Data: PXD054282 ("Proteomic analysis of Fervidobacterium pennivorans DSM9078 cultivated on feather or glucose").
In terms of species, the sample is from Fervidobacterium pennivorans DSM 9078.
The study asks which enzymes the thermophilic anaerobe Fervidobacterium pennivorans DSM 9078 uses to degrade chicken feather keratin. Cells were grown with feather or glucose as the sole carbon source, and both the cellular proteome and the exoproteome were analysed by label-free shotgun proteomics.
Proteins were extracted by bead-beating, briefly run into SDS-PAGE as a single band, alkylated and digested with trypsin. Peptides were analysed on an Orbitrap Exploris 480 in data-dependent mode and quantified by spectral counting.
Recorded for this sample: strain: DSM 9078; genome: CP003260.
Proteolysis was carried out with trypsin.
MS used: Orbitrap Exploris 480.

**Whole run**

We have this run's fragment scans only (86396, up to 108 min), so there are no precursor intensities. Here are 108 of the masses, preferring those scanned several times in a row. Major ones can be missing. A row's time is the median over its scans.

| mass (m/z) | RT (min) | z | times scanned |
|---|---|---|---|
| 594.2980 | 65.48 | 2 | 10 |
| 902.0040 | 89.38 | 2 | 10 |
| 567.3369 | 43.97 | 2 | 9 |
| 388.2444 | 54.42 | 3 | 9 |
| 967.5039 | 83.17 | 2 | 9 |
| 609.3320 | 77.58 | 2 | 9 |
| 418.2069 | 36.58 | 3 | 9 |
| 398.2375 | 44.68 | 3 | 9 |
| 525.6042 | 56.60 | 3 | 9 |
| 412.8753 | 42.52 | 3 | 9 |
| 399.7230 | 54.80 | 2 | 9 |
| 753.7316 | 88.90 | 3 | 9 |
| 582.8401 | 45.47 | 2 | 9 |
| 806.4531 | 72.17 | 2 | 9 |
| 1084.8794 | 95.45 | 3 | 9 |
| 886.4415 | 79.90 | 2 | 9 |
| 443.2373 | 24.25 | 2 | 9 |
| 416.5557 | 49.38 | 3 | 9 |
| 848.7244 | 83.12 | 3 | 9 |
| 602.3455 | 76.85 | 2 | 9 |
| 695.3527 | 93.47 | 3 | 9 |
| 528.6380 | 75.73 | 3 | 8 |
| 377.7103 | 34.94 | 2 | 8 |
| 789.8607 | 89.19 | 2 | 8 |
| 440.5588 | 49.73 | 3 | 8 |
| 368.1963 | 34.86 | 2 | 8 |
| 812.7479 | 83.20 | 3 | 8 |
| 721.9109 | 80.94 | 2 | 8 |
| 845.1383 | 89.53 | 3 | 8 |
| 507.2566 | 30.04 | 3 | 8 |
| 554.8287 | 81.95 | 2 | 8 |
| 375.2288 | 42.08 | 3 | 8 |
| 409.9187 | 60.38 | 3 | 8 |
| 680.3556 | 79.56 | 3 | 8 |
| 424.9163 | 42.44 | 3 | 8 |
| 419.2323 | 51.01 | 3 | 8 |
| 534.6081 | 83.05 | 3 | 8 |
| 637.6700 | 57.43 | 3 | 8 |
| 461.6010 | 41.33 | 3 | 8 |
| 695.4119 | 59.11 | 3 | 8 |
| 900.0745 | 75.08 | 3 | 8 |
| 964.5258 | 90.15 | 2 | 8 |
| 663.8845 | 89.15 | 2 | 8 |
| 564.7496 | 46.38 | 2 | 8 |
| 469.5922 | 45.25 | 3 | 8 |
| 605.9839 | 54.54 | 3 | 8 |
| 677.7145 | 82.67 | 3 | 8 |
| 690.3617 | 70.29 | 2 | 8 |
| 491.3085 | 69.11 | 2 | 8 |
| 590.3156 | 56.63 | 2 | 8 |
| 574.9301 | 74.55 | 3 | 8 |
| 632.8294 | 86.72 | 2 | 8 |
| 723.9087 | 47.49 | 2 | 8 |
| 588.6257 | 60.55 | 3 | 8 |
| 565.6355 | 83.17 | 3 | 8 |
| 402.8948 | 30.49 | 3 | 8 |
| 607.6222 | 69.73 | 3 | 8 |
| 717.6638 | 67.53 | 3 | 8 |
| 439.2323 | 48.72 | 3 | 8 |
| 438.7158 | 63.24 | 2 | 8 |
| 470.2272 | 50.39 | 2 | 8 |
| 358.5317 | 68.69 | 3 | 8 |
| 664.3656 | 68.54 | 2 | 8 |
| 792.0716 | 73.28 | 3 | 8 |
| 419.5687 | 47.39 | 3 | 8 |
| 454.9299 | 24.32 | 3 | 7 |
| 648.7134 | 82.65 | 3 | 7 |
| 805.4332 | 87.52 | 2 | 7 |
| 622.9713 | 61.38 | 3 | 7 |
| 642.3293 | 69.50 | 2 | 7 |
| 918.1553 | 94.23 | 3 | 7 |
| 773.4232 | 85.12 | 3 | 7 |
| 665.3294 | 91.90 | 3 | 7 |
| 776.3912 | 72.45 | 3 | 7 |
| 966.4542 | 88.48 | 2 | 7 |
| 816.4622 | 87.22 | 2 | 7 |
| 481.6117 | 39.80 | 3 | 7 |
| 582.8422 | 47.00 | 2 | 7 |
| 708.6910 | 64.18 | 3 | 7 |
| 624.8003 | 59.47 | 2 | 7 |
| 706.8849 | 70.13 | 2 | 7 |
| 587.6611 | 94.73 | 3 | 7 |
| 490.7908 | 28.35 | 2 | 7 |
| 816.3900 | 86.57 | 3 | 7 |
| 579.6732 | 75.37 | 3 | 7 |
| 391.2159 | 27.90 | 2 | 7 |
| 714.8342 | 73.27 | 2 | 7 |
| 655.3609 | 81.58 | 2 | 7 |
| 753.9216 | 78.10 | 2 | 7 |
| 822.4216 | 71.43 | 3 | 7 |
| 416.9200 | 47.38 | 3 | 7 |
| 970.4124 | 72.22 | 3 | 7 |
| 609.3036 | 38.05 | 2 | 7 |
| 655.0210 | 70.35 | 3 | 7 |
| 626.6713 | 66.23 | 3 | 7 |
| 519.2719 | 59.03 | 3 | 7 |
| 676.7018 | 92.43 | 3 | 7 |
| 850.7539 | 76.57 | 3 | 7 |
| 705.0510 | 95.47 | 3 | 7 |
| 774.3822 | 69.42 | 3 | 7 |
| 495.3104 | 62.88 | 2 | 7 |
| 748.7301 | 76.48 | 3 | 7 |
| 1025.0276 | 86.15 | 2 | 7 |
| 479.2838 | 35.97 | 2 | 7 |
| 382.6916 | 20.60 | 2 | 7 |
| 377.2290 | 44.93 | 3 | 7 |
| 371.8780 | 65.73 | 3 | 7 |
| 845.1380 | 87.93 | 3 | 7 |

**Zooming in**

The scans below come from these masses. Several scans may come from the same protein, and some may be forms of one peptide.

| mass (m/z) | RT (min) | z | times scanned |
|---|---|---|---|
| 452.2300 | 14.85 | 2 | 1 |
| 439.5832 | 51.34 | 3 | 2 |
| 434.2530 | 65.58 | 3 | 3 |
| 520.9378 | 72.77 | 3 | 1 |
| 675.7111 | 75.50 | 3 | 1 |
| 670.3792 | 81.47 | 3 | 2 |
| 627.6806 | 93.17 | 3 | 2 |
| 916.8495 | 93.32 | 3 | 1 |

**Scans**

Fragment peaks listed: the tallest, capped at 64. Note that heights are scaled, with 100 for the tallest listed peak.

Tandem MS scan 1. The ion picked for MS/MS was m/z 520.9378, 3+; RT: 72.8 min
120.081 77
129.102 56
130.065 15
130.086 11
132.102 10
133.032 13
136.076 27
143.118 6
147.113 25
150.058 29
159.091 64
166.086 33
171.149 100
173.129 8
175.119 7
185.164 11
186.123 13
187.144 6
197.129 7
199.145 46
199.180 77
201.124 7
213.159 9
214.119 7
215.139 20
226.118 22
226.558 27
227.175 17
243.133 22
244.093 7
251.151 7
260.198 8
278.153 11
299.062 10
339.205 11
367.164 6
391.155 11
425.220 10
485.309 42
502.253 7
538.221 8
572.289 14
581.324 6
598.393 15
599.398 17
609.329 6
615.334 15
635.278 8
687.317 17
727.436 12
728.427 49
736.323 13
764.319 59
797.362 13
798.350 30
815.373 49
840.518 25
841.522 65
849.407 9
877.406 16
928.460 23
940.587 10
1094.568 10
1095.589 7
Sequence: IHNHILPEGTWIM [secure, 99%]
Source protein: ATPase family protein associated with various cellular activities (AAA) (Ferpe_1504, H9UDI0)
Explained peaks:
120.081 77 unassigned
129.102 56 unassigned
130.065 15 unassigned
130.086 11 unassigned
132.102 10 unassigned
133.032 13 unassigned
136.076 27 unassigned
143.118 6 unassigned
147.113 25 unassigned
150.058 29 y1+
159.091 64 Imm-W
166.086 33 unassigned
171.149 100 unassigned
173.129 8 unassigned
175.119 7 unassigned
185.164 11 unassigned
186.123 13 unassigned
187.144 6 unassigned
197.129 7 unassigned
199.145 46 unassigned
199.180 77 unassigned
201.124 7 unassigned
213.159 9 unassigned
214.119 7 unassigned
215.139 20 unassigned
226.118 22 unassigned
226.558 27 unassigned
227.175 17 unassigned
243.133 22 unassigned
244.093 7 unassigned
251.151 7 b2+
260.198 8 unassigned
278.153 11 unassigned
299.062 10 unassigned
339.205 11 unassigned
367.164 6 unassigned
391.155 11 unassigned
425.220 10 unassigned
485.309 42 unassigned
502.253 7 b4+
538.221 8 unassigned
572.289 14 unassigned
581.324 6 unassigned
598.393 15 unassigned
599.398 17 unassigned
609.329 6 unassigned
615.334 15 b5+
635.278 8 unassigned
687.317 17 unassigned
727.436 12 unassigned
728.427 49 b6+
736.323 13 y6+
764.319 59 unassigned
797.362 13 unassigned
798.350 30 unassigned
815.373 49 y7-H2O+
840.518 25 unassigned
841.522 65 unassigned
849.407 9 unassigned
877.406 16 unassigned
928.460 23 y8-H2O+
940.587 10 unassigned
1094.568 10 b10-H2O+
1095.589 7 unassigned

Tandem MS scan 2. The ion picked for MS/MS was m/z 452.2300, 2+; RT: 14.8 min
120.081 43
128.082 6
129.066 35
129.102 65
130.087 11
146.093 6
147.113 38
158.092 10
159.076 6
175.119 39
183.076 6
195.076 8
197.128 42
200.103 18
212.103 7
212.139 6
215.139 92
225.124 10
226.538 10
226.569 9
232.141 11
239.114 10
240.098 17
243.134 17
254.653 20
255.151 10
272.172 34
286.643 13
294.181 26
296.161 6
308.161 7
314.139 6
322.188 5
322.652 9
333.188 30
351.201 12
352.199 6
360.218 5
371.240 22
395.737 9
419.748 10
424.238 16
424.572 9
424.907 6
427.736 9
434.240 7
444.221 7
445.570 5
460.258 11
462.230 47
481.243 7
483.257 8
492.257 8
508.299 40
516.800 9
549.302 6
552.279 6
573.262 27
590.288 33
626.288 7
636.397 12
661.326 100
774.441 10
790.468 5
Sequence: EIAQETGR [secure, 99%]
Source protein: ATPase family protein associated with various cellular activities (AAA) (Ferpe_1504, H9UDI0)
Explained peaks:
120.081 43 unassigned
128.082 6 unassigned
129.066 35 unassigned
129.102 65 unassigned
130.087 11 unassigned
146.093 6 unassigned
147.113 38 unassigned
158.092 10 y1-NH3+
159.076 6 unassigned
175.119 39 y1+
183.076 6 unassigned
195.076 8 unassigned
197.128 42 unassigned
200.103 18 unassigned
212.103 7 unassigned
212.139 6 unassigned
215.139 92 a2+
225.124 10 b2-H2O+
226.538 10 unassigned
226.569 9 unassigned
232.141 11 y2+
239.114 10 unassigned
240.098 17 unassigned
243.134 17 b2+
254.653 20 unassigned
255.151 10 unassigned
272.172 34 unassigned
286.643 13 y5-H2O++
294.181 26 unassigned
296.161 6 b3-H2O+
308.161 7 unassigned
314.139 6 unassigned
322.188 5 unassigned
322.652 9 y6-NH3++
333.188 30 y3+
351.201 12 unassigned
352.199 6 unassigned
360.218 5 unassigned
371.240 22 unassigned
395.737 9 unassigned
419.748 10 unassigned
424.238 16 unassigned
424.572 9 unassigned
424.907 6 unassigned
427.736 9 unassigned
434.240 7 unassigned
444.221 7 y4-H2O+
445.570 5 unassigned
460.258 11 unassigned
462.230 47 y4+
481.243 7 unassigned
483.257 8 unassigned
492.257 8 unassigned
508.299 40 unassigned
516.800 9 unassigned
549.302 6 unassigned
552.279 6 unassigned
573.262 27 y5-NH3+
590.288 33 y5+
626.288 7 unassigned
636.397 12 unassigned
661.326 100 y6+
774.441 10 unassigned
790.468 5 unassigned

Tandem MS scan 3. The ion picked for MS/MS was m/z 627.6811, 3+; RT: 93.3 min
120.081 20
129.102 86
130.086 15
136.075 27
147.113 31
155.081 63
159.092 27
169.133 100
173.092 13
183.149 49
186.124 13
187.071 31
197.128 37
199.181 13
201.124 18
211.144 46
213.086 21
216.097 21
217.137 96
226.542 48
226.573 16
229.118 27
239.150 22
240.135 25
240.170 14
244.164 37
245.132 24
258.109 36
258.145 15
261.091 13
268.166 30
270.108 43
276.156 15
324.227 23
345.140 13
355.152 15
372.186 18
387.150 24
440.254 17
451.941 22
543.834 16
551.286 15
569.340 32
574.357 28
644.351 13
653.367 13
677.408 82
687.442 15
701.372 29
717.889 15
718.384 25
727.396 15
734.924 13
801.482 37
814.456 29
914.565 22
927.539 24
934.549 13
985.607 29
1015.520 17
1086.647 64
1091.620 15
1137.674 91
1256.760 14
Sequence: IMEAGEIPLLIGHFGVGK [probable, 90%]
Source protein: ATPase family protein associated with various cellular activities (AAA) (Ferpe_1504, H9UDI0)
Explained peaks:
120.081 20 Imm-F
129.102 86 y1-H2O+
130.086 15 y1-NH3+
136.075 27 unassigned
147.113 31 y1+
155.081 63 unassigned
159.092 27 unassigned
169.133 100 unassigned
173.092 13 unassigned
183.149 49 unassigned
186.124 13 y2-H2O+
187.071 31 unassigned
197.128 37 unassigned
199.181 13 unassigned
201.124 18 unassigned
211.144 46 unassigned
213.086 21 unassigned
216.097 21 unassigned
217.137 96 a2+
226.542 48 unassigned
226.573 16 unassigned
229.118 27 unassigned
239.150 22 unassigned
240.135 25 unassigned
240.170 14 unassigned
244.164 37 unassigned
245.132 24 b2+
258.109 36 internal EAG
258.145 15 unassigned
261.091 13 unassigned
268.166 30 unassigned
270.108 43 unassigned
276.156 15 unassigned
324.227 23 internal IPL
345.140 13 unassigned
355.152 15 unassigned
372.186 18 unassigned
387.150 24 internal EAGE
440.254 17 unassigned
451.941 22 unassigned
543.834 16 unassigned
551.286 15 unassigned
569.340 32 y11++
574.357 28 unassigned
644.351 13 y6+
653.367 13 unassigned
677.408 82 unassigned
687.442 15 unassigned
701.372 29 y7+
717.889 15 unassigned
718.384 25 unassigned
727.396 15 unassigned
734.924 13 unassigned
801.482 37 unassigned
814.456 29 y8+
914.565 22 unassigned
927.539 24 y9+
934.549 13 unassigned
985.607 29 unassigned
1015.520 17 unassigned
1086.647 64 unassigned
1091.620 15 unassigned
1137.674 91 y11+
1256.760 14 unassigned

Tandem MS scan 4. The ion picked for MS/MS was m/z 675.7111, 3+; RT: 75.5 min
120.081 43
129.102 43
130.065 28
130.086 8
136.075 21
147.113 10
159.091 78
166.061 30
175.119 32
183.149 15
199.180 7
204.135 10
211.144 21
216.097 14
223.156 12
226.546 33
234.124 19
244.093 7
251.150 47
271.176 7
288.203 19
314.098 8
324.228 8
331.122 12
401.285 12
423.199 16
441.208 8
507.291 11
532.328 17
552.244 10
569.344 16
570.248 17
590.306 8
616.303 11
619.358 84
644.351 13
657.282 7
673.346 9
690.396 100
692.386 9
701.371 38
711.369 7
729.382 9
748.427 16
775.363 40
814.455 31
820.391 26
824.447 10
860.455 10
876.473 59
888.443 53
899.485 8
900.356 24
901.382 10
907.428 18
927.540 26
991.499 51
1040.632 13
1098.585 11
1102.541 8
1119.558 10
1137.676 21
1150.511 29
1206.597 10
Against scan 3, this peptide measures about 144.09 Da heavier. The peaks in common include that scan's y1+, y6+, y7+, y8+, y9+, y11+ and y11++.
Sequence: KIM(ox)EAGEIPLLIGHFGVGK [secure, 99%]
Source protein: ATPase family protein associated with various cellular activities (AAA) (Ferpe_1504, H9UDI0)
Explained peaks:
120.081 43 Imm-F
129.102 43 y1-H2O+
130.065 28 unassigned
130.086 8 y1-NH3+
136.075 21 unassigned
147.113 10 y1+
159.091 78 unassigned
166.061 30 unassigned
175.119 32 unassigned
183.149 15 unassigned
199.180 7 unassigned
204.135 10 y2+
211.144 21 unassigned
216.097 14 unassigned
223.156 12 unassigned
226.546 33 unassigned
234.124 19 unassigned
244.093 7 unassigned
251.150 47 unassigned
271.176 7 unassigned
288.203 19 unassigned
314.098 8 unassigned
324.228 8 internal IPL
331.122 12 unassigned
401.285 12 unassigned
423.199 16 unassigned
441.208 8 unassigned
507.291 11 y5+
532.328 17 unassigned
552.244 10 unassigned
569.344 16 y11++
570.248 17 unassigned
590.306 8 unassigned
616.303 11 unassigned
619.358 84 unassigned
644.351 13 y6+
657.282 7 unassigned
673.346 9 unassigned
690.396 100 unassigned
692.386 9 unassigned
701.371 38 y7+
711.369 7 b7-CH4SO+
729.382 9 unassigned
748.427 16 unassigned
775.363 40 b7+
814.455 31 y8+
820.391 26 unassigned
824.447 10 b15-H2O++
860.455 10 a8+
876.473 59 unassigned
888.443 53 b8+
899.485 8 unassigned
900.356 24 unassigned
901.382 10 unassigned
907.428 18 unassigned
927.540 26 y9+
991.499 51 unassigned
1040.632 13 y10+
1098.585 11 b10+
1102.541 8 unassigned
1119.558 10 unassigned
1137.676 21 y11+
1150.511 29 unassigned
1206.597 10 unassigned

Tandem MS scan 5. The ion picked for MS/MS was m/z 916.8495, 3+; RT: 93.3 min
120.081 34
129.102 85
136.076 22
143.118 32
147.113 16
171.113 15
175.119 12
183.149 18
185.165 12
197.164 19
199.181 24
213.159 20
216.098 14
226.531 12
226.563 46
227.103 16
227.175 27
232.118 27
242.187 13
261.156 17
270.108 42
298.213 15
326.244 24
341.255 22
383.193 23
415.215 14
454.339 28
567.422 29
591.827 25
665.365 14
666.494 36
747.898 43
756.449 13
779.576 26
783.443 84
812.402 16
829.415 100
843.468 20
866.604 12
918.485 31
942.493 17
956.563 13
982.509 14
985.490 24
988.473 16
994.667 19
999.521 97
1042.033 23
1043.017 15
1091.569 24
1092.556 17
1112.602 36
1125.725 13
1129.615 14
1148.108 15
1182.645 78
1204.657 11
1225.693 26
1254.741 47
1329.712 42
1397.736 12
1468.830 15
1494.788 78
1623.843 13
Sequence: KLVILVLSQMEPGDLIGLPARDENK [secure, 99%]
Source protein: ATPase family protein associated with various cellular activities (AAA) (Ferpe_1504, H9UDI0)
Explained peaks:
120.081 34 unassigned
129.102 85 y1-H2O+
136.076 22 unassigned
143.118 32 internal IG-CO
147.113 16 y1+
171.113 15 internal IG
175.119 12 unassigned
183.149 18 unassigned
185.165 12 internal LV-CO
197.164 19 unassigned
199.181 24 internal IL-CO
213.159 20 internal LV
216.098 14 internal SQ
226.531 12 unassigned
226.563 46 unassigned
227.103 16 internal EP
227.175 27 internal IL
232.118 27 unassigned
242.187 13 b2+
261.156 17 y2+
270.108 42 internal PGD
298.213 15 unassigned
326.244 24 internal LVI
341.255 22 b3+
383.193 23 internal PGDL
415.215 14 y7++
454.339 28 b4+
567.422 29 b5+
591.827 25 unassigned
665.365 14 unassigned
666.494 36 b6+
747.898 43 y14++
756.449 13 unassigned
779.576 26 b7+
783.443 84 unassigned
812.402 16 y7-NH3+
829.415 100 y7+
843.468 20 unassigned
866.604 12 b8+
918.485 31 unassigned
942.493 17 y8+
956.563 13 unassigned
982.509 14 y9-NH3+
985.490 24 y18++
988.473 16 unassigned
994.667 19 b9+
999.521 97 y9+
1042.033 23 y19++
1043.017 15 unassigned
1091.569 24 y20++
1092.556 17 unassigned
1112.602 36 y10+
1125.725 13 b10+
1129.615 14 unassigned
1148.108 15 y21++
1182.645 78 unassigned
1204.657 11 y22++
1225.693 26 y11+
1254.741 47 b11+
1329.712 42 unassigned
1397.736 12 y13+
1468.830 15 unassigned
1494.788 78 y14+
1623.843 13 y15+

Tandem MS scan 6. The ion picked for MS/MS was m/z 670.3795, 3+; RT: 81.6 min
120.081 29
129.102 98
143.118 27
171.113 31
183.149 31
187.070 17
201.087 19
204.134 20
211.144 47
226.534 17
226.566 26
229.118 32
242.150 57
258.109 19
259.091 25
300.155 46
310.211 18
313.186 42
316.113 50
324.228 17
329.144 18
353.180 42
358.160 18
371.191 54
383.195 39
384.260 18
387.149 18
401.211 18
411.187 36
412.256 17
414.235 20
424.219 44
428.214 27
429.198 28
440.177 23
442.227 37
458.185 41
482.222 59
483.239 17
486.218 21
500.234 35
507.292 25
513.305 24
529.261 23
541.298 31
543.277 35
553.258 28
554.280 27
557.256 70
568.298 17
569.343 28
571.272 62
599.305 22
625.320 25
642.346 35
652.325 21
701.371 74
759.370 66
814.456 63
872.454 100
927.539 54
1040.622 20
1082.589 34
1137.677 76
Compared with scan 4, the neutral mass is about 15.99 Da lighter. Recurring here: that scan's y2+, y5+, y7+, y8+, y9+, y10+, y11+ and y11++. Moved by the same mass: scan 4's b7+ to 759.370, b8+ to 872.454, b10+ to 1082.589.
Sequence: KIMEAGEIPLLIGHFGVGK [probable, 90%]
Source protein: ATPase family protein associated with various cellular activities (AAA) (Ferpe_1504, H9UDI0)
Explained peaks:
120.081 29 Imm-F
129.102 98 y1-H2O+
143.118 27 unassigned
171.113 31 unassigned
183.149 31 unassigned
187.070 17 unassigned
201.087 19 unassigned
204.134 20 y2+
211.144 47 unassigned
226.534 17 unassigned
226.566 26 unassigned
229.118 32 unassigned
242.150 57 unassigned
258.109 19 internal EAG
259.091 25 unassigned
300.155 46 internal GEI
310.211 18 unassigned
313.186 42 unassigned
316.113 50 unassigned
324.228 17 internal IPL
329.144 18 unassigned
353.180 42 unassigned
358.160 18 unassigned
371.191 54 internal AGEI
383.195 39 unassigned
384.260 18 unassigned
387.149 18 internal EAGE
401.211 18 unassigned
411.187 36 unassigned
412.256 17 unassigned
414.235 20 unassigned
424.219 44 unassigned
428.214 27 b8-NH3++
429.198 28 unassigned
440.177 23 unassigned
442.227 37 unassigned
458.185 41 unassigned
482.222 59 unassigned
483.239 17 unassigned
486.218 21 unassigned
500.234 35 unassigned
507.292 25 y5+
513.305 24 unassigned
529.261 23 unassigned
541.298 31 unassigned
543.277 35 unassigned
553.258 28 unassigned
554.280 27 unassigned
557.256 70 unassigned
568.298 17 unassigned
569.343 28 y11++
571.272 62 unassigned
599.305 22 unassigned
625.320 25 unassigned
642.346 35 unassigned
652.325 21 unassigned
701.371 74 y7+
759.370 66 b7+
814.456 63 y8+
872.454 100 b8+
927.539 54 y9+
1040.622 20 y10+
1082.589 34 b10+
1137.677 76 y11+

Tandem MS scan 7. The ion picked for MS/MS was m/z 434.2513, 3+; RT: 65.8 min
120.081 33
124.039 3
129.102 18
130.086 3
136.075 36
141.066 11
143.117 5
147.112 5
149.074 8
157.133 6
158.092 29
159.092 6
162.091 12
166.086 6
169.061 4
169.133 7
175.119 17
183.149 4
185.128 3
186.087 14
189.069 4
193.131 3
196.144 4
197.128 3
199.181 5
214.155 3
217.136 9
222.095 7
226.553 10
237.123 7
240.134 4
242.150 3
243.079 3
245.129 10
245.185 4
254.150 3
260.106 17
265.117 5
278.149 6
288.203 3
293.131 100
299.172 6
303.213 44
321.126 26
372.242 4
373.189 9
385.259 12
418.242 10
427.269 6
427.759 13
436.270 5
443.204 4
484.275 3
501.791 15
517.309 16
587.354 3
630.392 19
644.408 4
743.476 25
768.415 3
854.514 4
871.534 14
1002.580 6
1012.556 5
Sequence: NAIMQLLVDKR [secure, 99%]
Source protein: ATPase family protein associated with various cellular activities (AAA) (Ferpe_1504, H9UDI0)
Explained peaks:
120.081 33 unassigned
124.039 3 unassigned
129.102 18 unassigned
130.086 3 unassigned
136.075 36 unassigned
141.066 11 unassigned
143.117 5 unassigned
147.112 5 unassigned
149.074 8 unassigned
157.133 6 unassigned
158.092 29 a2+
159.092 6 unassigned
162.091 12 unassigned
166.086 6 unassigned
169.061 4 b2-NH3+
169.133 7 unassigned
175.119 17 y1+
183.149 4 unassigned
185.128 3 unassigned
186.087 14 b2+
189.069 4 unassigned
193.131 3 unassigned
196.144 4 unassigned
197.128 3 unassigned
199.181 5 unassigned
214.155 3 unassigned
217.136 9 unassigned
222.095 7 unassigned
226.553 10 unassigned
237.123 7 unassigned
240.134 4 unassigned
242.150 3 unassigned
243.079 3 unassigned
245.129 10 unassigned
245.185 4 unassigned
254.150 3 unassigned
260.106 17 unassigned
265.117 5 unassigned
278.149 6 unassigned
288.203 3 unassigned
293.131 100 unassigned
299.172 6 b3+
303.213 44 y2+
321.126 26 unassigned
372.242 4 y6++
373.189 9 internal IMQ
385.259 12 unassigned
418.242 10 y3+
427.269 6 y7-H2O++
427.759 13 y7-NH3++
436.270 5 y7++
443.204 4 unassigned
484.275 3 unassigned
501.791 15 y8++
517.309 16 y4+
587.354 3 unassigned
630.392 19 y5+
644.408 4 unassigned
743.476 25 y6+
768.415 3 unassigned
854.514 4 y7-NH3+
871.534 14 y7+
1002.580 6 y8+
1012.556 5 unassigned

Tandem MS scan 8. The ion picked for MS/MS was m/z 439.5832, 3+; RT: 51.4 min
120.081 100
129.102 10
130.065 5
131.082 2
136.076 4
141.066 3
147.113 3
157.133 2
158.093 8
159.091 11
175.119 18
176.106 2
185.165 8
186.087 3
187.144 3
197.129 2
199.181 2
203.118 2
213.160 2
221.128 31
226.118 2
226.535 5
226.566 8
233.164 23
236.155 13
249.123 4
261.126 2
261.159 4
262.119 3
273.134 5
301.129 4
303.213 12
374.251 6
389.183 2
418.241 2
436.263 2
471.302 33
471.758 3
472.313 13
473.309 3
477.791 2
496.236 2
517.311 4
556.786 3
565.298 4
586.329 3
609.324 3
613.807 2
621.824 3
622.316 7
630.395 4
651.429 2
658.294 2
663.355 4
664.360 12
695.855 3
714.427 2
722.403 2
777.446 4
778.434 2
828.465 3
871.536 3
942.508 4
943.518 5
Against scan 7, the neutral mass is about 16.00 Da heavier. The peaks in common include scan 7's b2+, y1+, y2+, y3+, y4+, y5+ and y7+.
Sequence: NAIM(ox)QLLVDKR [probable, 90%]
Source protein: ATPase family protein associated with various cellular activities (AAA) (Ferpe_1504, H9UDI0)
Explained peaks:
120.081 100 unassigned
129.102 10 unassigned
130.065 5 unassigned
131.082 2 unassigned
136.076 4 unassigned
141.066 3 unassigned
147.113 3 unassigned
157.133 2 unassigned
158.093 8 a2+
159.091 11 unassigned
175.119 18 y1+
176.106 2 unassigned
185.165 8 unassigned
186.087 3 b2+
187.144 3 unassigned
197.129 2 unassigned
199.181 2 unassigned
203.118 2 unassigned
213.160 2 unassigned
221.128 31 unassigned
226.118 2 unassigned
226.535 5 unassigned
226.566 8 unassigned
233.164 23 unassigned
236.155 13 unassigned
249.123 4 unassigned
261.126 2 unassigned
261.159 4 unassigned
262.119 3 unassigned
273.134 5 unassigned
301.129 4 unassigned
303.213 12 y2+
374.251 6 unassigned
389.183 2 unassigned
418.241 2 y3+
436.263 2 unassigned
471.302 33 unassigned
471.758 3 unassigned
472.313 13 unassigned
473.309 3 unassigned
477.791 2 unassigned
496.236 2 unassigned
517.311 4 y4+
556.786 3 unassigned
565.298 4 unassigned
586.329 3 unassigned
609.324 3 unassigned
613.807 2 unassigned
621.824 3 unassigned
622.316 7 unassigned
630.395 4 y5+
651.429 2 unassigned
658.294 2 unassigned
663.355 4 unassigned
664.360 12 unassigned
695.855 3 unassigned
714.427 2 unassigned
722.403 2 unassigned
777.446 4 unassigned
778.434 2 unassigned
828.465 3 unassigned
871.536 3 y7+
942.508 4 unassigned
943.518 5 unassigned

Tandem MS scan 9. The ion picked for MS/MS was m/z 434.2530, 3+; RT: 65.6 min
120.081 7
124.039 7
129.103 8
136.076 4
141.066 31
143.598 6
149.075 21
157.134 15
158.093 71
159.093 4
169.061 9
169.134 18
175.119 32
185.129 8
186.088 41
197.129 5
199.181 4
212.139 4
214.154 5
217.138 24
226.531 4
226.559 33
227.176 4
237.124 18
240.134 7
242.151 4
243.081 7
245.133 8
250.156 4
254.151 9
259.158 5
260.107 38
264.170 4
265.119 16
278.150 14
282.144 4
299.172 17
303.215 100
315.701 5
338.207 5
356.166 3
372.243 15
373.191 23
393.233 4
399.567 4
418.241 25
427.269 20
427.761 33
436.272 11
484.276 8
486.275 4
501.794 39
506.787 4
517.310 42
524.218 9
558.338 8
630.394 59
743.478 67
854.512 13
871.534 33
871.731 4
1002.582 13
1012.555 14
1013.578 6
The same precursor as scan 7 and at about the same time. Recurring here: scan 7's y4+, y5+, y6+, y6++, y7+, y7++, y8+ and y8++.
Sequence: NAIMQLLVDKR [secure, 99%]
Source protein: ATPase family protein associated with various cellular activities (AAA) (Ferpe_1504, H9UDI0)
Explained peaks:
120.081 7 unassigned
124.039 7 unassigned
129.103 8 unassigned
136.076 4 unassigned
141.066 31 unassigned
143.598 6 y2-NH3++
149.075 21 unassigned
157.134 15 internal AI-CO
158.093 71 a2+
159.093 4 unassigned
169.061 9 b2-NH3+
169.134 18 unassigned
175.119 32 y1+
185.129 8 internal AI
186.088 41 b2+
197.129 5 unassigned
199.181 4 internal LL-CO
212.139 4 unassigned
214.154 5 internal QL-CO
217.138 24 internal IM-CO
226.531 4 unassigned
226.559 33 unassigned
227.176 4 internal LL
237.124 18 unassigned
240.134 7 unassigned
242.151 4 internal QL
243.081 7 unassigned
245.133 8 internal IM
250.156 4 y4-H2O++
254.151 9 unassigned
259.158 5 y4++
260.107 38 internal MQ
264.170 4 unassigned
265.119 16 unassigned
278.150 14 unassigned
282.144 4 b3-NH3+
299.172 17 b3+
303.215 100 y2+
315.701 5 y5++
338.207 5 unassigned
356.166 3 unassigned
372.243 15 y6++
373.191 23 internal IMQ
393.233 4 unassigned
399.567 4 unassigned
418.241 25 y3+
427.269 20 y7-H2O++
427.761 33 y7-NH3++
436.272 11 y7++
484.276 8 unassigned
486.275 4 internal IMQL
501.794 39 y8++
506.787 4 unassigned
517.310 42 y4+
524.218 9 unassigned
558.338 8 y9++
630.394 59 y5+
743.478 67 y6+
854.512 13 y7-NH3+
871.534 33 y7+
871.731 4 unassigned
1002.582 13 y8+
1012.555 14 unassigned
1013.578 6 unassigned

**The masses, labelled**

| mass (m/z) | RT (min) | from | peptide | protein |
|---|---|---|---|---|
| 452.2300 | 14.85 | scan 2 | EIAQETGR | ATPase family protein associated with various cellular activities (AAA) (H9UDI0) |
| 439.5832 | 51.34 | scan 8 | NAIM(ox)QLLVDKR | ATPase family protein associated with various cellular activities (AAA) (H9UDI0) |
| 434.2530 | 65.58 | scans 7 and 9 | NAIMQLLVDKR | ATPase family protein associated with various cellular activities (AAA) (H9UDI0) |
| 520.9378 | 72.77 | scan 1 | IHNHILPEGTWIM | ATPase family protein associated with various cellular activities (AAA) (H9UDI0) |
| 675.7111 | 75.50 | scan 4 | KIM(ox)EAGEIPLLIGHFGVGK | ATPase family protein associated with various cellular activities (AAA) (H9UDI0) |
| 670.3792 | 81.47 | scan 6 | KIMEAGEIPLLIGHFGVGK | ATPase family protein associated with various cellular activities (AAA) (H9UDI0) |
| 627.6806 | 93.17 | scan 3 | IMEAGEIPLLIGHFGVGK | ATPase family protein associated with various cellular activities (AAA) (H9UDI0) |
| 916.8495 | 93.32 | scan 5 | KLVILVLSQMEPGDLIGLPARDENK | ATPase family protein associated with various cellular activities (AAA) (H9UDI0) |

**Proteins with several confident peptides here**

- Scans 1, 2, 3, 4, 5, 6, 7, 8 and 9: 6 peptides of ATPase family protein associated with various cellular activities (AAA) (Ferpe_1504, H9UDI0). These scans cover residues 13-31, 37-69 and 100-123 of its 350 residues.